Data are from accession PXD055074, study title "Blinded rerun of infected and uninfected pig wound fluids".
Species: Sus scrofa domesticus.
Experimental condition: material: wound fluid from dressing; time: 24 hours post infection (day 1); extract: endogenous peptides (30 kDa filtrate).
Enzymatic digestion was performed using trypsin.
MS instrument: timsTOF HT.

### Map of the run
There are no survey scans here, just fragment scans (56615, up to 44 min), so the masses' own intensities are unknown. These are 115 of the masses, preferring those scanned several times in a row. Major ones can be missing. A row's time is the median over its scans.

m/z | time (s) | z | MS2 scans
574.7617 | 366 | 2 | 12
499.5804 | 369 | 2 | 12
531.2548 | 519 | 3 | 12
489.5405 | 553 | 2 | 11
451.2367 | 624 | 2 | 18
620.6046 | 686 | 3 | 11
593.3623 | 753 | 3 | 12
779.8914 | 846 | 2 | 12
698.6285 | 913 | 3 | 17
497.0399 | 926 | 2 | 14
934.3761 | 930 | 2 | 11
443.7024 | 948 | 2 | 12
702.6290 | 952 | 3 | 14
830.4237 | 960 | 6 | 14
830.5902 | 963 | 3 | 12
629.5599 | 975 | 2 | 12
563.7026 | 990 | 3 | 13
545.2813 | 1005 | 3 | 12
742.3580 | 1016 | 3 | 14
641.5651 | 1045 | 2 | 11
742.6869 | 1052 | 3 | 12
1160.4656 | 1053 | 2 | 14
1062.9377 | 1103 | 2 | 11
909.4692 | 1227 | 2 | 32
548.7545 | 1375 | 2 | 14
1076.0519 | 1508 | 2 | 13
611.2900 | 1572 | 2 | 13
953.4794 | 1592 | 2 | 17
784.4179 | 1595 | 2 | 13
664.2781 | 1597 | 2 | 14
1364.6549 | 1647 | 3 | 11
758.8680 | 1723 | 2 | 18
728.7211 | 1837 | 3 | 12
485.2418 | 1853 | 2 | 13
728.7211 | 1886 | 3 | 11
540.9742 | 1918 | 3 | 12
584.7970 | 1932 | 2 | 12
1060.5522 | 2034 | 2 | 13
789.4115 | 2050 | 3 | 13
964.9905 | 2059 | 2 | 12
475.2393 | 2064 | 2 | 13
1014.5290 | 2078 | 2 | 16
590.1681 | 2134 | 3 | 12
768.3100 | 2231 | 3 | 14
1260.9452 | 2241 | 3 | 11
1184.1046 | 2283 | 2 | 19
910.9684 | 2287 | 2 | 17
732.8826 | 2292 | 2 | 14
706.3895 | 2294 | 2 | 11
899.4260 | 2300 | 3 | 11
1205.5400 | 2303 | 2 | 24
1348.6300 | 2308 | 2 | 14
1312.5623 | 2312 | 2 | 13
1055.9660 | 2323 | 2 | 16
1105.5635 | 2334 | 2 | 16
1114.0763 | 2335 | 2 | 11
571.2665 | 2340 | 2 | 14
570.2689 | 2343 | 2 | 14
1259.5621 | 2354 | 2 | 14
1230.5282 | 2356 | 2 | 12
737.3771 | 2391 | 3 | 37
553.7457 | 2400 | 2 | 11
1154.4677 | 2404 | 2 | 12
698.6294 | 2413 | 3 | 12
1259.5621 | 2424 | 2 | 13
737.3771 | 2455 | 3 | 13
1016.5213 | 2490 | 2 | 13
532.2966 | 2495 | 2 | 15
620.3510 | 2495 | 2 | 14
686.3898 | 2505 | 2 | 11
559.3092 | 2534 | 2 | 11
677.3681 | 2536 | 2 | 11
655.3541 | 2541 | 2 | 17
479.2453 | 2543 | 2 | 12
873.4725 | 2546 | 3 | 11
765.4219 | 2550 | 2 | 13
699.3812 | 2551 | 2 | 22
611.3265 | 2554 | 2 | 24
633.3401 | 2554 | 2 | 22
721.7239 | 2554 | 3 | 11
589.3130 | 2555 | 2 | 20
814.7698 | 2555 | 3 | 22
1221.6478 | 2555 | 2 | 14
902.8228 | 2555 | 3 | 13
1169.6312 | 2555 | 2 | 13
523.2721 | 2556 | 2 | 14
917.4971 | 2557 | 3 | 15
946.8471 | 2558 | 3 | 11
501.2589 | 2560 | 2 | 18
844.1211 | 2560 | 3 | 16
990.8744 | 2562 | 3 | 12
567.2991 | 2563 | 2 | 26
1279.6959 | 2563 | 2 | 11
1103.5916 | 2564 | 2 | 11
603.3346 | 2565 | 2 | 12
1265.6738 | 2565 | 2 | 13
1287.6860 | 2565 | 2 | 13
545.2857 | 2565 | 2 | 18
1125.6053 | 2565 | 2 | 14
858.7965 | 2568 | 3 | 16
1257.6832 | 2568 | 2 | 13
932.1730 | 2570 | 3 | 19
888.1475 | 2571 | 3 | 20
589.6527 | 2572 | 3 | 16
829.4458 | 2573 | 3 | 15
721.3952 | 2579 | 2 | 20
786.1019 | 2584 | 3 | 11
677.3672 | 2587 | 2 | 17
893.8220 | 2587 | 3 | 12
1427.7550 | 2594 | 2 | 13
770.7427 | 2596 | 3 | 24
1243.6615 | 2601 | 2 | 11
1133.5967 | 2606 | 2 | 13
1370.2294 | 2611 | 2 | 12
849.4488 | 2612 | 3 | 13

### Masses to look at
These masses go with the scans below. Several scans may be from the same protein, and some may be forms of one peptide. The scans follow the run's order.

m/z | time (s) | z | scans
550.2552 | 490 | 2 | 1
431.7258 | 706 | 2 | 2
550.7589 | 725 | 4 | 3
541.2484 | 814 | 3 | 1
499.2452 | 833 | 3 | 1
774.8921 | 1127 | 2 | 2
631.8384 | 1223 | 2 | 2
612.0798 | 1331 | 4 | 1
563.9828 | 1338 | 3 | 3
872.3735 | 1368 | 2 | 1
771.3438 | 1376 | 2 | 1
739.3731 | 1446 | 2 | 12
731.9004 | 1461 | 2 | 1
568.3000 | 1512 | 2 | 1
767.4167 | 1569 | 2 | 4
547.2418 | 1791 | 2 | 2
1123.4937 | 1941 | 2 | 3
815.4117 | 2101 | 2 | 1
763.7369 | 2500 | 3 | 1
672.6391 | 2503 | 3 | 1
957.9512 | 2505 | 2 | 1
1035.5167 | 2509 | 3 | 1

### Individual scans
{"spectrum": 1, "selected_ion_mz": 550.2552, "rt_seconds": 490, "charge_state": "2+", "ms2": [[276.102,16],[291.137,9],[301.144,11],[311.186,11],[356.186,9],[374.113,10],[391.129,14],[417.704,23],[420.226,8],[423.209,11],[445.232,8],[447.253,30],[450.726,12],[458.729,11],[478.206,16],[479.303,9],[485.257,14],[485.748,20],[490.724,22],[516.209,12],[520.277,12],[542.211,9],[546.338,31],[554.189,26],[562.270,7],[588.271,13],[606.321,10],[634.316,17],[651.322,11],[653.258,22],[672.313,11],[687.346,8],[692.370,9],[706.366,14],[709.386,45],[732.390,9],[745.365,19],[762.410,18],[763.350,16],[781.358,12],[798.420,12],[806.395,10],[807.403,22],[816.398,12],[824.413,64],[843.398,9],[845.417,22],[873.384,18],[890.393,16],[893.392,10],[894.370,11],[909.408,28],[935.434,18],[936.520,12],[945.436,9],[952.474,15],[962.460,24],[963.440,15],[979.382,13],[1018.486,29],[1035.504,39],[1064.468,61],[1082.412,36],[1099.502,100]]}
Ranked matches:
#1 M(+15.99)QDYVKQAT, probability 0.99
Source protein: Apolipoprotein C-III (APOC3, P27917)
Matched peaks:
mz,ion
276.102,b2
391.129,b3
447.253,y4
490.724,b8++
554.189,b4
653.258,b5
692.370,y6-NH3
709.386,y6
763.350,b6-H2O
781.358,b6
806.395,y7-H2O
807.403,y7-NH3
824.413,y7
845.417,b7-CH4SO
909.408,b7
935.434,y8-NH3
952.474,y8
963.440,b8-NH3
1099.502,p

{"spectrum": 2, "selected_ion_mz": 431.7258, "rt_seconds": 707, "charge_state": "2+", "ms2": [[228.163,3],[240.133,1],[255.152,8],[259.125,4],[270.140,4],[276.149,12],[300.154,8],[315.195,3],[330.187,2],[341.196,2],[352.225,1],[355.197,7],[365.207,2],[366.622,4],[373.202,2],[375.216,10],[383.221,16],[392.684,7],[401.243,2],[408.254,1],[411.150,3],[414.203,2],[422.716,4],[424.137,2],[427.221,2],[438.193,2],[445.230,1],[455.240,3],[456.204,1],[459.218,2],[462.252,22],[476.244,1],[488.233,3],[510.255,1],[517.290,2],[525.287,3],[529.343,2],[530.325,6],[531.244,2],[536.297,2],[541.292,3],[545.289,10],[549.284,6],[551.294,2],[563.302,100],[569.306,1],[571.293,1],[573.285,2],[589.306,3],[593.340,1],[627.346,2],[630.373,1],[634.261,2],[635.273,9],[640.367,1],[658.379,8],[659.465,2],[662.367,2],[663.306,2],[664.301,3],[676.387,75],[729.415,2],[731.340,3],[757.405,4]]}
Ranked matches:
#1 GEITSEVK, probability 0.45
#2 something else, probability 0.55
Matched peaks:
mz,ion
300.154,b3
330.187,y6-NH3++
445.230,y4-NH3
462.252,y4
488.233,b5
545.289,y5-H2O
563.302,y5
658.379,y6-H2O
676.387,y6

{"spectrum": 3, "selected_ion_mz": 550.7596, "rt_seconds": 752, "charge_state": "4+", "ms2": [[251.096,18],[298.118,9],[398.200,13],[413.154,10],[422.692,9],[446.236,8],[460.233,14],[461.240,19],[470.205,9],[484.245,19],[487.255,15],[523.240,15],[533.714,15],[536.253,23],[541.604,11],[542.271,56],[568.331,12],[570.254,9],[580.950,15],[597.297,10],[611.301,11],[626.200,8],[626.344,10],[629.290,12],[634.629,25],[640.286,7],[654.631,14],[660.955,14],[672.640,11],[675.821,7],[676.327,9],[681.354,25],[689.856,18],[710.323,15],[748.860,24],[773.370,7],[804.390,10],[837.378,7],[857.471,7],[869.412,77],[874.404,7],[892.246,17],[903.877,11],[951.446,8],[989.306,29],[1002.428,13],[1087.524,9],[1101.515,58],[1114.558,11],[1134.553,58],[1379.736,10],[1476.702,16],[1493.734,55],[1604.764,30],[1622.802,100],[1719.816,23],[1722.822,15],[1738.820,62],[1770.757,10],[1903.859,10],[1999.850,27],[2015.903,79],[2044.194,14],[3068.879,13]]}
Ranked matches: unidentified

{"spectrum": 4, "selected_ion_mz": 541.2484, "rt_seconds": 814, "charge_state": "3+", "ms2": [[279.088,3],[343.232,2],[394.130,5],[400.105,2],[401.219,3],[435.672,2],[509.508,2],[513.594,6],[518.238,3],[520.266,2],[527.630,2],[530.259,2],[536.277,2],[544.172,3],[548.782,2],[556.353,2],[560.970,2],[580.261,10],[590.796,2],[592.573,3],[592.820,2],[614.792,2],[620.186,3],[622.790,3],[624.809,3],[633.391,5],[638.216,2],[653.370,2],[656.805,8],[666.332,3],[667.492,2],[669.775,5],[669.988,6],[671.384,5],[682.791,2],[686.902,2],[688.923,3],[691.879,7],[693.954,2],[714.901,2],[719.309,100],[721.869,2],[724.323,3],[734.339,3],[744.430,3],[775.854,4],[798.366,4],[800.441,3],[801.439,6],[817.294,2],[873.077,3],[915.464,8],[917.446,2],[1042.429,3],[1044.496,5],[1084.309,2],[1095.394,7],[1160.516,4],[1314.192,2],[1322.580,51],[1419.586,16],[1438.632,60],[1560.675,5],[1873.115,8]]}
Ranked matches:
#1 AIDYDEDEDGRPKV, probability 0.99
Source protein: Fibrinogen beta chain (A0A8D0Z5X4)
Matched peaks:
mz,ion
343.232,y3
556.353,y5
580.261,y10++
653.370,y6-H2O
671.384,y6
719.309,y12++
775.854,y13++
800.441,y7
915.464,y8
1044.496,y9
1322.580,y11
1419.586,y12-H2O

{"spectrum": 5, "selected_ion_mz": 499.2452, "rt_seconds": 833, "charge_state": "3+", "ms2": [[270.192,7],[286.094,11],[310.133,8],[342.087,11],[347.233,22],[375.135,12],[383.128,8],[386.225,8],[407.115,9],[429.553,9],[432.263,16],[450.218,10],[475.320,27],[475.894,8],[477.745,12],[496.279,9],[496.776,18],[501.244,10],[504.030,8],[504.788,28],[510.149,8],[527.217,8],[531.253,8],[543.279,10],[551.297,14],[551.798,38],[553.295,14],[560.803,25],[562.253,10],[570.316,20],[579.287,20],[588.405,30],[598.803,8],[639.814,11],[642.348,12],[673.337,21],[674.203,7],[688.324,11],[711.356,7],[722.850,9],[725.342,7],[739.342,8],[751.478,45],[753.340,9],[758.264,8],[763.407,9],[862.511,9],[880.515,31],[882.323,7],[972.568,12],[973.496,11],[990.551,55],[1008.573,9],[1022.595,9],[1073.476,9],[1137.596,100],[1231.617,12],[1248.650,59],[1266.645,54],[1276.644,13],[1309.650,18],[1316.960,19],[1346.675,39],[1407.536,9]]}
Ranked matches:
#1 DNEEQEYIKTVK, probability 0.99
Source protein: Annexin A1 (ANXA1, P19619)
Matched peaks:
mz,ion
342.087,b3-NH3
347.233,y3
475.320,y4
496.279,y8-NH3++
504.788,y8++
560.803,y9-NH3++
588.405,y5
751.478,y6
862.511,y7-H2O
880.515,y7
990.551,y8-H2O
1008.573,y8
1137.596,y9
1248.650,y10-H2O
1266.645,y10

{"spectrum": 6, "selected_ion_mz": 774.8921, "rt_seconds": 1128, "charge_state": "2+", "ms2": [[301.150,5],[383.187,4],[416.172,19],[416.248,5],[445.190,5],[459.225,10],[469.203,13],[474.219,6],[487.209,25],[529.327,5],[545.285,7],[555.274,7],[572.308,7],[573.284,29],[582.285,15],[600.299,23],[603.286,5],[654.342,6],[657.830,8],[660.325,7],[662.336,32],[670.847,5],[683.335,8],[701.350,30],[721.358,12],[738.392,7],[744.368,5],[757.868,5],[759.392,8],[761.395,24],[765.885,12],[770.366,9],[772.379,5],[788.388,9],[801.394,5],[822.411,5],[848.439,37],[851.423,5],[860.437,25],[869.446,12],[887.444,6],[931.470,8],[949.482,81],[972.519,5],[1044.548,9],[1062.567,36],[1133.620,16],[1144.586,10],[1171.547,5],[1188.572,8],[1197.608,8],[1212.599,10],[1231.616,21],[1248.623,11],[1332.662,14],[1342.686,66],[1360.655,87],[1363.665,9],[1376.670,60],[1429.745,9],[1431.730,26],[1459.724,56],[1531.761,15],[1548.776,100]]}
Ranked matches:
#1 TAQDALTSVKESEVA, probability 0.99
Source protein: Apolipoprotein C-III (APOC3, P27917)
Matched peaks:
mz,ion
301.150,b3
416.172,b4
416.248,int TSVK
445.190,int ESEV
469.203,b5-H2O
474.219,int KESE
487.209,b5
582.285,b6-H2O
600.299,b6
662.336,y6
683.335,b7-H2O
701.350,b7
721.358,b14-H2O++
744.368,y7-NH3
761.395,y7
765.885,p-H2O++
770.366,b8-H2O
788.388,b8
848.439,y8
869.446,b9-H2O
887.444,b9
931.470,y9-H2O
949.482,y9
1044.548,y10-H2O
1062.567,y10
1133.620,y11
1144.586,b11
1231.616,b12
1248.623,y12
1332.662,a13
1360.655,b13
1376.670,y13
1431.730,a14
1459.724,b14
1548.776,p

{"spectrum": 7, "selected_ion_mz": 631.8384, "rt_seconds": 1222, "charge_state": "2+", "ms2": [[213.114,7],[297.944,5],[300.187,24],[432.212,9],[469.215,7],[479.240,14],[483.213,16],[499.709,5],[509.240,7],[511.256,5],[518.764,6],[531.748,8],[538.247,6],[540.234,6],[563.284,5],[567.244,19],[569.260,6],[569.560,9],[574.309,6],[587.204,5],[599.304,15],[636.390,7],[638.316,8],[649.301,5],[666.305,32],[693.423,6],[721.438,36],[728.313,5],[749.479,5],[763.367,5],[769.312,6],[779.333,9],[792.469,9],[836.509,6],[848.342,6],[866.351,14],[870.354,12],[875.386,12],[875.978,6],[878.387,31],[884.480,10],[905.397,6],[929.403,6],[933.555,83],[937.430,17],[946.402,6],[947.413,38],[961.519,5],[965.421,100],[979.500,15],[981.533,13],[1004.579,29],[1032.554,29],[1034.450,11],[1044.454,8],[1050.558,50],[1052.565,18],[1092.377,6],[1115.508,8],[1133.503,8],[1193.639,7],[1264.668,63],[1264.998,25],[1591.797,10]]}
Ranked matches:
#1 EEAPSLRPVAPP, probability 0.99
Source protein: Fibrinogen beta chain (A0A8D0Z5X4)
Matched peaks:
mz,ion
432.212,b8-NH3++
574.309,b11++
636.390,y6
749.479,y7
836.509,y8
933.555,y9
961.519,b9-H2O
1004.579,y10
1032.554,b10-H2O
1050.558,b10

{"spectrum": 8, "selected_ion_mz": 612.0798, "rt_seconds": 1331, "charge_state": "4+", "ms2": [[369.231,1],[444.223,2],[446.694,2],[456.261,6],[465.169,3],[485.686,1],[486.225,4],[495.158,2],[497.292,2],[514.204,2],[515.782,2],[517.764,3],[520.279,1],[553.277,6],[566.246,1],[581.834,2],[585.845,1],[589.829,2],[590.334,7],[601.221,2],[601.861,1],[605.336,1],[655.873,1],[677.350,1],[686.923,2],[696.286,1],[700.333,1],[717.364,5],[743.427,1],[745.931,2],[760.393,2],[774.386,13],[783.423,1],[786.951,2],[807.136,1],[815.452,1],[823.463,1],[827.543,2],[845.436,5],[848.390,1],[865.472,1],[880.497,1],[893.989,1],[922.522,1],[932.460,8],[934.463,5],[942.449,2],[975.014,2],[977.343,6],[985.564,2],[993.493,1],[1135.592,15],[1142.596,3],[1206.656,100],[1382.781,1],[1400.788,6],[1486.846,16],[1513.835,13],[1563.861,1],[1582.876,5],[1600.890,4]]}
Ranked matches:
#1 REEAPSLRPVAPPISAGGYQPRP, probability 0.90
Source protein: Fibrinogen beta chain (A0A8D0Z5X4)
Matched peaks:
mz,ion
369.231,y3
486.225,b4
497.292,y4
566.246,b5-NH3
700.333,y6-NH3
717.364,y6
774.386,y7
845.436,y8
932.460,y9
975.014,b19++
1142.596,y11
1206.656,b11
1382.781,b13-H2O
1400.788,b13
1513.835,b14
1582.876,b15-H2O
1600.890,b15

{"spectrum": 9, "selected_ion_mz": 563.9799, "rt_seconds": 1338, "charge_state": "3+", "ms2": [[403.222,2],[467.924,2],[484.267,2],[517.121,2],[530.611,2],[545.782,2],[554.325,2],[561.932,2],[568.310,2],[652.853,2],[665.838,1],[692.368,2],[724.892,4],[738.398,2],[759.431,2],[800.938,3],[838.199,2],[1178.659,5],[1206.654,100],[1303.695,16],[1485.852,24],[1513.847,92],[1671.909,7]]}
Ranked matches:
#1 REEAPSLRPVAPPISA, probability 0.85
#2 something else, probability 0.15
Source protein: Fibrinogen beta chain (A0A8D0Z5X4)
Matched peaks:
mz,ion
484.267,y5
554.325,y11++
568.310,b10++
692.368,b13-NH3++
800.938,b15++
1178.659,a11
1206.654,b11
1303.695,b12
1513.847,b14

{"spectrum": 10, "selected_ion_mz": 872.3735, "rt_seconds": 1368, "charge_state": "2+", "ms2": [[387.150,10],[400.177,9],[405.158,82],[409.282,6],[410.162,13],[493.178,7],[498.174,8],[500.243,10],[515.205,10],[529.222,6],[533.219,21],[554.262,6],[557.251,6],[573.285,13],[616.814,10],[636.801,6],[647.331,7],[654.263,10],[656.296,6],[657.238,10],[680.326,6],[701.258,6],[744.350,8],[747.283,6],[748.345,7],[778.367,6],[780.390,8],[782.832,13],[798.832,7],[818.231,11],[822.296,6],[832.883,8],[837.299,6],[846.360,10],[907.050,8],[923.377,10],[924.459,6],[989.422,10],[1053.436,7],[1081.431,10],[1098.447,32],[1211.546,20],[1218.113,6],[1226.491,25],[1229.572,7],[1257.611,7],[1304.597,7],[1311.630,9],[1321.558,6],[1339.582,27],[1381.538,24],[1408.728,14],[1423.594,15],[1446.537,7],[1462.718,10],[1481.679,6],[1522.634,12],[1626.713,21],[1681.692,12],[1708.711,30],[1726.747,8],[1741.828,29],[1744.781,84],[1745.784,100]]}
Ranked matches:
#1 NGGETSEM(+15.99)YLIQPSDS, probability 0.85
#2 something else, probability 0.15
Source protein: Fibrinogen beta chain (A0A8D0Z5X4)
Matched peaks:
mz,ion
387.150,y4-H2O
405.158,y4
515.205,y5-H2O
533.219,y5
657.238,b7-H2O
822.296,b8
1081.431,b10-NH3
1098.447,b10
1211.546,b11
1321.558,b12-H2O
1339.582,b12

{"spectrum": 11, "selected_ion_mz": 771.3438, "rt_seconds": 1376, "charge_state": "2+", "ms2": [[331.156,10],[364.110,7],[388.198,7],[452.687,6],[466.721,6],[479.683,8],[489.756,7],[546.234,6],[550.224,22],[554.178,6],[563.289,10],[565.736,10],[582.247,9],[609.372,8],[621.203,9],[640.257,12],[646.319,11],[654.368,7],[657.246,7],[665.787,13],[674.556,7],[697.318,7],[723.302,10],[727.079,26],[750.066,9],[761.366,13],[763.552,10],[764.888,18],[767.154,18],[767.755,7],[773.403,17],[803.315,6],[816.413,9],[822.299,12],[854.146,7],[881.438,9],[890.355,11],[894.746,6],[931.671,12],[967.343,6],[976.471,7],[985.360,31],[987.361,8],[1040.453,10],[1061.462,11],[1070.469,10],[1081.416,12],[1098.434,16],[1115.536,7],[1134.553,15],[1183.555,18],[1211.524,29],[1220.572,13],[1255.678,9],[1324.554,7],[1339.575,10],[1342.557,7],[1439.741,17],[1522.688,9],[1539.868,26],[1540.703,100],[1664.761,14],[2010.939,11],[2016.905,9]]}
Relative to scan 10, the neutral mass is about 202.06 Da lighter. Shared peaks include that scan's b8, b10, b11 and b12. Moved by the same mass: that scan's y5 to 331.156 (y3 here).
Ranked matches:
#1 NGGETSEM(+15.99)YLIQPS, probability 0.80
#2 something else, probability 0.20
Source protein: Fibrinogen beta chain (A0A8D0Z5X4), if the peptide is right
Matched peaks:
mz,ion
331.156,y3
657.246,b7-H2O
822.299,b8
967.343,b9-H2O
985.360,b9
1081.416,b10-NH3
1098.434,b10
1211.524,b11
1339.575,b12

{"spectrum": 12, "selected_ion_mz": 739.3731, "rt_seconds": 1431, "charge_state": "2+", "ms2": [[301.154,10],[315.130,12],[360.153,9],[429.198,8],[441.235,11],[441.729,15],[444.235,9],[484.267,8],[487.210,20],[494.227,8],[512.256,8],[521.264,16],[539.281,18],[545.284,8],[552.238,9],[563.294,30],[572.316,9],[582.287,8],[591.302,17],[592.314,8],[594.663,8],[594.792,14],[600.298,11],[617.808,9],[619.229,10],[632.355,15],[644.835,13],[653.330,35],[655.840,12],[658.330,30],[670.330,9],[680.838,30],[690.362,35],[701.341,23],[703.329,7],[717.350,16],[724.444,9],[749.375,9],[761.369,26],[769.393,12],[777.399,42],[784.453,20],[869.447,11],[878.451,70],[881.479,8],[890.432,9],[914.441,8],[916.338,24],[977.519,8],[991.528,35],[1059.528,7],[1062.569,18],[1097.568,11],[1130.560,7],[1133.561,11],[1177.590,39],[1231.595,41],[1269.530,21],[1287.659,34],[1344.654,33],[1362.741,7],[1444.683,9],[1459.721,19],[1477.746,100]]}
Relative to scan 6, the neutral mass is about 71.04 Da lighter. Recurring here: scan 6's b3, b5, b6, b7 and b12. Moved by the same mass: scan 6's y6 to 591.302 (y5 here), y7 to 690.362 (y6 here), y8 to 777.399 (y7 here), y9 to 878.451 (y8 here), y10 to 991.528 (y9 here).
Ranked matches:
#1 TAQDALTSVKESEV, probability 0.99
Source protein: Apolipoprotein C-III (APOC3, P27917)
Matched peaks:
mz,ion
301.154,b3
315.130,int AQD
487.210,b5
582.287,b6-H2O
591.302,y5
600.298,b6
653.330,y12++
680.838,b13++
690.362,y6
701.341,b7
777.399,y7
869.447,b9-H2O
878.451,y8
991.528,y9
1062.569,y10
1177.590,y11
1231.595,b12
1287.659,y12-H2O
1477.746,p

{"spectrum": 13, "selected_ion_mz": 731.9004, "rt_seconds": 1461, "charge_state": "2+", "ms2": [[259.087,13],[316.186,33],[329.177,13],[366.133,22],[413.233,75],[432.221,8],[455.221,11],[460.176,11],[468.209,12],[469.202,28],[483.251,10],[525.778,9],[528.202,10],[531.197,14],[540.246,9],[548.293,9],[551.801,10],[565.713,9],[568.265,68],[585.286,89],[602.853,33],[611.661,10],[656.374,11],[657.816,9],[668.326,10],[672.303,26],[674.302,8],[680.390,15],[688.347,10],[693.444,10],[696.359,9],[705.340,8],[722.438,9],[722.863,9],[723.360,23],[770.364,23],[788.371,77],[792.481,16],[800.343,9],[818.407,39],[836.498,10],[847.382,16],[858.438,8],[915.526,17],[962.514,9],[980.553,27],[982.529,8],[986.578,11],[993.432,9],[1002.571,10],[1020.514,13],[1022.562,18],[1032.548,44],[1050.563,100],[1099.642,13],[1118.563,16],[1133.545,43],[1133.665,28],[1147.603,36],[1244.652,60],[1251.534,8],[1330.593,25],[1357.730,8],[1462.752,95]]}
Against scan 7, this peptide measures about 200.12 Da heavier. Shared peaks include scan 7's b10. Moved by the same mass: scan 7's y6 to 836.498 (y8 here), y9 to 1133.665 (y11 here).
Ranked matches:
#1 EEAPSLRPVAPPIS, probability 0.99
Source protein: Fibrinogen beta chain (A0A8D0Z5X4)
Matched peaks:
mz,ion
259.087,b2
316.186,y3
413.233,y4
432.221,b8-NH3++
525.778,b10++
602.853,y12++
680.390,y7
836.498,y8
1022.562,a10
1032.548,b10-H2O
1050.563,b10
1133.665,y11
1147.603,b11
1244.652,b12
1357.730,b13

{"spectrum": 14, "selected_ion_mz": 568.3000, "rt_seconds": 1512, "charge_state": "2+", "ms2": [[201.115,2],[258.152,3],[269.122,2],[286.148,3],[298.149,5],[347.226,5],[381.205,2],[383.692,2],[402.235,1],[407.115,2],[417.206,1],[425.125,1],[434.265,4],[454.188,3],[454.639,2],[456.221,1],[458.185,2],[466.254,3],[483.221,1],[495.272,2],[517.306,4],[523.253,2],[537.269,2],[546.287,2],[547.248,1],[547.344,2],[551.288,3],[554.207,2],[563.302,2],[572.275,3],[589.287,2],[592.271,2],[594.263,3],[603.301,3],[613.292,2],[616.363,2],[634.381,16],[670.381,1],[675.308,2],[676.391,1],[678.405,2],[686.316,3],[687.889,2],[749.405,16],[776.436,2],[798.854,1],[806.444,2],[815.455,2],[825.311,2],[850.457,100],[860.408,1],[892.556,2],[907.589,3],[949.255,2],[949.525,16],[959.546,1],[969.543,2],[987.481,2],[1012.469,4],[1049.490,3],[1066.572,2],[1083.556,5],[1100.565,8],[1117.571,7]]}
Ranked matches:
#1 WVTDSISSLK, probability 0.99
Source protein: Apolipoprotein C-III (APOC3, P27917)
Matched peaks:
mz,ion
347.226,y3
434.265,y4
466.254,y9-H2O++
547.344,y5
616.363,y6-H2O
634.381,y6
749.405,y7
850.457,y8
949.525,y9

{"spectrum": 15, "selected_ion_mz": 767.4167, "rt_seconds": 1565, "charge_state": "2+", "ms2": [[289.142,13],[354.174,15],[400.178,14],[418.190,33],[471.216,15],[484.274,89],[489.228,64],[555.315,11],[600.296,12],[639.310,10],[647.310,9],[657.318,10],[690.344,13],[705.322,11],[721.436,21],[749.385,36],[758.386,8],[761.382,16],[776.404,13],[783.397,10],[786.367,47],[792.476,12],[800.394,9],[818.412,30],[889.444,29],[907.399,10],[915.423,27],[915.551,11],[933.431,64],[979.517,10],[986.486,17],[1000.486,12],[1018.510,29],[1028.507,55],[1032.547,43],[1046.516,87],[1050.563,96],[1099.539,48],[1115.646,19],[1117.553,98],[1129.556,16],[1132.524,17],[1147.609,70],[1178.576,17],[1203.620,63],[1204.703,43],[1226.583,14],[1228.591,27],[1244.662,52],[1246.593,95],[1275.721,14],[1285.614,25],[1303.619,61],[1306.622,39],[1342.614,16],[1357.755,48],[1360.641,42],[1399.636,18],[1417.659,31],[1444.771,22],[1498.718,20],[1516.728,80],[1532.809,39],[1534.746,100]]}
Relative to scan 13, the neutral mass is about 71.03 Da heavier. Shared peaks include scan 13's b10, b11, b12 and b13. Shifted by that mass: that scan's y4 to 484.274 (y5 here), y11 to 1204.703 (y12 here).
Ranked matches:
#1 EEAPSLRPVAPPISA, probability 0.99
Source protein: Fibrinogen beta chain (A0A8D0Z5X4)
Matched peaks:
mz,ion
484.274,y5
555.315,y6
783.397,b7
979.517,b9
1032.547,b10-H2O
1050.563,b10
1147.609,b11
1204.703,y12
1244.662,b12
1275.721,y13
1357.755,b13
1444.771,b14

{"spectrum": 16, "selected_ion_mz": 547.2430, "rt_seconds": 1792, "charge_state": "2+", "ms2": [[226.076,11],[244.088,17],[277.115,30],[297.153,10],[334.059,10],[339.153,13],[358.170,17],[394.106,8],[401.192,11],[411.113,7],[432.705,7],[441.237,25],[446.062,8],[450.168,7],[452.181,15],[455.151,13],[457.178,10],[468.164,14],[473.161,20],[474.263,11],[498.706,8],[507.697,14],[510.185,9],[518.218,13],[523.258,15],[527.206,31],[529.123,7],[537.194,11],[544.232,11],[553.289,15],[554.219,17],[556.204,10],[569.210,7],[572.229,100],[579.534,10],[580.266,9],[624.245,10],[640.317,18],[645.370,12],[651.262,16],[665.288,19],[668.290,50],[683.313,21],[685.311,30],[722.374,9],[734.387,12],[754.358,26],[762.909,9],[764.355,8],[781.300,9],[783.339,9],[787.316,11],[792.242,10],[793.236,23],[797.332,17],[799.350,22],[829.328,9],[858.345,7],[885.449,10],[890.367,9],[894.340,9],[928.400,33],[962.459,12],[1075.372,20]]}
Ranked matches:
#1 DNENVINEF, probability 0.95
Source protein: Fibrinogen beta chain (A0A8D0Z5X4)
Matched peaks:
mz,ion
277.115,y2-H2O
455.151,b4-H2O
473.161,b4
544.232,a5
554.219,b5-H2O
572.229,b5
668.290,b6-NH3
685.311,b6
799.350,b7
928.400,b8

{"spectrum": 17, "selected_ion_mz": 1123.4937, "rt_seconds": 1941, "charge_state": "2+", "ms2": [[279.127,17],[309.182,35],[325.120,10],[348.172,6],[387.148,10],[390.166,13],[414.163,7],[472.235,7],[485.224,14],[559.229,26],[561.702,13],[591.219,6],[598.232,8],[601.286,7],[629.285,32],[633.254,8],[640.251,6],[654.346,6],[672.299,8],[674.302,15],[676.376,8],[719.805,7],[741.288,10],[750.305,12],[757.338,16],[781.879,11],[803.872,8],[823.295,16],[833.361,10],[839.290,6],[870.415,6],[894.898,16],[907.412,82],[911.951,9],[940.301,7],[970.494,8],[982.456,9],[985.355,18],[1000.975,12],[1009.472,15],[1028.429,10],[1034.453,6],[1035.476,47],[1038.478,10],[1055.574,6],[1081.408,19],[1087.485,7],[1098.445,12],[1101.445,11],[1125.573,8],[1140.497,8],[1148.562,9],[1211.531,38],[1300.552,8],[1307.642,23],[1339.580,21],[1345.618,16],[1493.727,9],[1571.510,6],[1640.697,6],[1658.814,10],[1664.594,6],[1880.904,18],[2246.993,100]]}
Relative to scan 10, this peptide measures about 502.24 Da heavier. Shared peaks include scan 10's b10, b11 and b12. Shifted by that mass: scan 10's y4 to 907.412 (y8 here), y5 to 1035.476 (y9 here).
Ranked matches:
#1 NGGETSEM(+15.99)YLIQPSDSIEPY, probability 0.60
#2 something else, probability 0.40
Source protein: Fibrinogen beta chain (A0A8D0Z5X4), if the peptide is right
Matched peaks:
mz,ion
390.166,y3-H2O
629.285,int PSDSIE
907.412,y8
985.355,b9
1034.453,b10-CH4SO
1035.476,y9
1081.408,b10-NH3
1098.445,b10
1148.562,y10
1211.531,b11
1339.580,b12

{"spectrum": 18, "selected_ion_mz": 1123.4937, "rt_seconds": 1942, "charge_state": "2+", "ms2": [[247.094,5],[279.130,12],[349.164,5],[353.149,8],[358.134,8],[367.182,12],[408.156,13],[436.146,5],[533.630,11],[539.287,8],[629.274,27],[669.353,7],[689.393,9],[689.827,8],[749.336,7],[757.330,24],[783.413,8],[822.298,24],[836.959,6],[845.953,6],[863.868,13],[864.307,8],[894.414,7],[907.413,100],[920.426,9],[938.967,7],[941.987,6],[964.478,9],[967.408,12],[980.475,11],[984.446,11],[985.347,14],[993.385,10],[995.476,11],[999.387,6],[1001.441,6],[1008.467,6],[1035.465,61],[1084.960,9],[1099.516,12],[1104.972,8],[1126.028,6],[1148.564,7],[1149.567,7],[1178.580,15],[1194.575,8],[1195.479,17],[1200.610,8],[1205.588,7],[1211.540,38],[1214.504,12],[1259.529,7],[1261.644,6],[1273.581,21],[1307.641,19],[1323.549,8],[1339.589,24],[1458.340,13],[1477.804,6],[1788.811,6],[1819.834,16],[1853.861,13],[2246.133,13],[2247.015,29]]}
Against scan 10, this peptide measures about 502.24 Da heavier. The peaks in common include that scan's b8, b11 and b12. Moved by the same mass: scan 10's y4 to 907.413 (y8 here), y5 to 1035.465 (y9 here).
Ranked matches:
#1 NGGETSEM(+15.99)YLIQPSDSIEPY, probability 0.90
Source protein: Fibrinogen beta chain (A0A8D0Z5X4)
Matched peaks:
mz,ion
279.130,y2
358.134,b4
822.298,b8
907.413,y8
985.347,b9
1035.465,y9
1148.564,y10
1149.567,y10 M+1
1211.540,b11
1261.644,y11
1339.589,b12

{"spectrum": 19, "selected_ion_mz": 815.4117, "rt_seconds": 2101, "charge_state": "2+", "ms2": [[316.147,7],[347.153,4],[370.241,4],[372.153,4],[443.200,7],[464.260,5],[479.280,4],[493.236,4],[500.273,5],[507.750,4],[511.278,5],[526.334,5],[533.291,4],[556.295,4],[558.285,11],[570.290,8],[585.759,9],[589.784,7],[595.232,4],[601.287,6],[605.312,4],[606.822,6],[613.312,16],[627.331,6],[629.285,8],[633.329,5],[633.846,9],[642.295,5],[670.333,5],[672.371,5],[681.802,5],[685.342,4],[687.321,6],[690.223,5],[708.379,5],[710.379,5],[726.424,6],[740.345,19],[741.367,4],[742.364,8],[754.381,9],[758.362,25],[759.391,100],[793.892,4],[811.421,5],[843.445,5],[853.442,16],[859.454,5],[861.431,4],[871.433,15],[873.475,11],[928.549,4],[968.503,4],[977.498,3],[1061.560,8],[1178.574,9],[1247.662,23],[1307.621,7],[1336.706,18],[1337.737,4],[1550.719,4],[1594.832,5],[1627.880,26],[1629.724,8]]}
Ranked matches:
#1 SVELEEALPLTTAEGA, probability 0.90
Source protein: H1.10 linker histone (H1-10, A0A4X1TWR8)
Matched peaks:
mz,ion
316.147,b3
347.153,y4
558.285,b5
687.321,b6
740.345,b7-H2O
741.367,y8-H2O
758.362,b7
759.391,y8
843.445,a8
853.442,b8-H2O
871.433,b8
968.503,b9
1336.706,b13-H2O

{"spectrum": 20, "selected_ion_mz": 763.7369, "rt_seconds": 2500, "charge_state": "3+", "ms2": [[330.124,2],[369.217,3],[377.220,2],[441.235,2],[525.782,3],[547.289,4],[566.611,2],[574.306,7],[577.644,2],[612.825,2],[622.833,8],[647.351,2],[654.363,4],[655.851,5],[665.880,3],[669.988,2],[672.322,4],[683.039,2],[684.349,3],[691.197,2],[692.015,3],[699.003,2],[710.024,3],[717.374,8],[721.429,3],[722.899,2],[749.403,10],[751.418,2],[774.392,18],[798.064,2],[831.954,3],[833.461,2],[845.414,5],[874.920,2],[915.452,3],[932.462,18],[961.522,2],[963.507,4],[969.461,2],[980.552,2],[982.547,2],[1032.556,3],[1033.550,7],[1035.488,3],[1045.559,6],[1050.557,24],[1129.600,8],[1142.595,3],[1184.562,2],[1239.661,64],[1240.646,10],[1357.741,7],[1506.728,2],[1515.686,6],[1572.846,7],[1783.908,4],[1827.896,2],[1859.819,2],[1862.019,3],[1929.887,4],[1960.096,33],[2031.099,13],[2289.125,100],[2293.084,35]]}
Against scan 8, the neutral mass is about 156.10 Da lighter. Recurring here: that scan's y6, y7, y9 and y11. Moved by the same mass: scan 8's b4 to 330.124 (b3 here), b11 to 1050.557 (b10 here), b14 to 1357.741 (b13 here).
Ranked matches:
#1 EEAPSLRPVAPPISAGGYQPRP, probability 0.99
Source protein: Fibrinogen beta chain (A0A8D0Z5X4)
Matched peaks:
mz,ion
330.124,b3
369.217,int APSL
525.782,b10++
574.306,b11++
622.833,b12++
655.851,y13++
717.374,y6
722.899,b14++
749.403,b15-H2O++
774.392,y7
831.954,y16++
845.414,y8
932.462,y9
961.522,b9-H2O
980.552,y19++
1032.556,b10-H2O
1033.550,b10-NH3
1045.559,y10
1050.557,b10
1129.600,b11-H2O
1142.595,y11
1239.661,y12
1357.741,b13
1572.846,b16
1960.096,y19
2031.099,y20

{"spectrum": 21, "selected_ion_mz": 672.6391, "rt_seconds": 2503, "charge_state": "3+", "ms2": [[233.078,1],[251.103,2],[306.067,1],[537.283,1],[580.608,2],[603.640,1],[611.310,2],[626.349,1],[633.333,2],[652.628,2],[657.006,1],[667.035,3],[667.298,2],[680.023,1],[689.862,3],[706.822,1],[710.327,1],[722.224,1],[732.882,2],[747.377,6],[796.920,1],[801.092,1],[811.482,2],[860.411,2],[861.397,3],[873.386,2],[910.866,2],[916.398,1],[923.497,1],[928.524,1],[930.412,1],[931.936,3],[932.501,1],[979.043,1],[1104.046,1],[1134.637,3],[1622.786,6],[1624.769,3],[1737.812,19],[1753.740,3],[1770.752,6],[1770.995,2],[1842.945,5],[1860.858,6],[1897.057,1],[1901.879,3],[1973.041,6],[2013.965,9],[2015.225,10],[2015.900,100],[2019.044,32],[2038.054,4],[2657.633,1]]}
Ranked matches:
#1 DYDEDEDGRPKVHVDAR, probability 0.85
#2 something else, probability 0.15
Source protein: Fibrinogen beta chain (A0A8D0Z5X4)
Matched peaks:
mz,ion
251.103,a2
689.862,y12++
747.377,y13++
860.411,y15-H2O++
1134.637,y10
1622.786,y14
1737.812,y15
1753.740,b15-NH3
1770.752,b15
2015.900,p

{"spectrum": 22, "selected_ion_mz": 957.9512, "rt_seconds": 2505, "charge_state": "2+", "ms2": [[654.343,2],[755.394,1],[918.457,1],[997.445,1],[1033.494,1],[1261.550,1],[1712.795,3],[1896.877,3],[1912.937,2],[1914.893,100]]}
Ranked matches:
#1 GKFTDFWDYTPKPEPS, probability 0.90
Source protein: Apolipoprotein C-III (APOC3, P27917)
Matched peaks:
mz,ion
654.343,y6
755.394,y7
918.457,y8
997.445,b8
1033.494,y9
1261.550,b10
1712.795,b14
1914.893,p

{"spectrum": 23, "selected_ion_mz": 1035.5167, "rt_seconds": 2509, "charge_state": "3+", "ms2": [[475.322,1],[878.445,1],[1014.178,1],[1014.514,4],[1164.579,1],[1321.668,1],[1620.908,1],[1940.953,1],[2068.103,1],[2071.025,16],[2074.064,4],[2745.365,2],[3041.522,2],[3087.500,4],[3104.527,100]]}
Ranked matches:
#1 (+42.01)-AM(+15.99)VSEFLKQAWFIDNEEQEYIKTVK, probability 0.55
#2 something else, probability 0.45
Source protein: Annexin A1 (ANXA1, P19619), if the peptide is right
Matched peaks:
mz,ion
475.322,y4
878.445,y14++
1014.178,p-CH4SO+++
1014.514,p-CH4SO+++ M+1
2745.365,y22
3104.527,p

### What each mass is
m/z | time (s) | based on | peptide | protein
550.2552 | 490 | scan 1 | M(+15.99)QDYVKQAT | APOC3
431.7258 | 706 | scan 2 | GEITSEVK (only a guess) | -
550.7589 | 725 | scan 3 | no label | -
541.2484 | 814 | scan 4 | AIDYDEDEDGRPKV | Fibrinogen beta chain (A0A8D0Z5X4)
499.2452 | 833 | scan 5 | DNEEQEYIKTVK | ANXA1
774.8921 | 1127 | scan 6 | TAQDALTSVKESEVA | APOC3
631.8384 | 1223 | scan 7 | EEAPSLRPVAPP | Fibrinogen beta chain (A0A8D0Z5X4)
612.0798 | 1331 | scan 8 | REEAPSLRPVAPPISAGGYQPRP | Fibrinogen beta chain (A0A8D0Z5X4)
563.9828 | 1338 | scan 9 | REEAPSLRPVAPPISA | Fibrinogen beta chain (A0A8D0Z5X4)
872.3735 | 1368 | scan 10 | NGGETSEM(+15.99)YLIQPSDS | Fibrinogen beta chain (A0A8D0Z5X4)
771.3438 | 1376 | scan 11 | NGGETSEM(+15.99)YLIQPS (uncertain) | Fibrinogen beta chain (A0A8D0Z5X4), if the peptide is right
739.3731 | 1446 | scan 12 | TAQDALTSVKESEV | APOC3
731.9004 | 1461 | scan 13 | EEAPSLRPVAPPIS | Fibrinogen beta chain (A0A8D0Z5X4)
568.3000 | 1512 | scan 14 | WVTDSISSLK | APOC3
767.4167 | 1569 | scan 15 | EEAPSLRPVAPPISA | Fibrinogen beta chain (A0A8D0Z5X4)
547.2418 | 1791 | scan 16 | DNENVINEF | Fibrinogen beta chain (A0A8D0Z5X4)
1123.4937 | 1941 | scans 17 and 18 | NGGETSEM(+15.99)YLIQPSDSIEPY | Fibrinogen beta chain (A0A8D0Z5X4)
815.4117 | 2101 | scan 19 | SVELEEALPLTTAEGA | H1-10
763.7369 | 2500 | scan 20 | EEAPSLRPVAPPISAGGYQPRP | Fibrinogen beta chain (A0A8D0Z5X4)
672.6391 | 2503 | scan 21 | DYDEDEDGRPKVHVDAR | Fibrinogen beta chain (A0A8D0Z5X4)
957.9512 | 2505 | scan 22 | GKFTDFWDYTPKPEPS | APOC3
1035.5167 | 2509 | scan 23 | (+42.01)-AM(+15.99)VSEFLKQAWFIDNEEQEYIKTVK (uncertain) | ANXA1, if the peptide is right

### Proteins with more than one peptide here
- Scans 1, 6, 12, 14 and 22: 5 peptides of Apolipoprotein C-III (APOC3, P27917). These scans cover residues 32-40, 42-56, 62-71 and 79-94 of its 96 residues.
- Scans 4, 7, 8, 9, 10, 13, 15, 16, 18, 20 and 21: 11 peptides of Fibrinogen beta chain (A0A8D0Z5X4). These scans cover residues 30-48, 57-79, 168-176 and 251-270 of its 534 residues. Scans 11 and 17 may belong here too.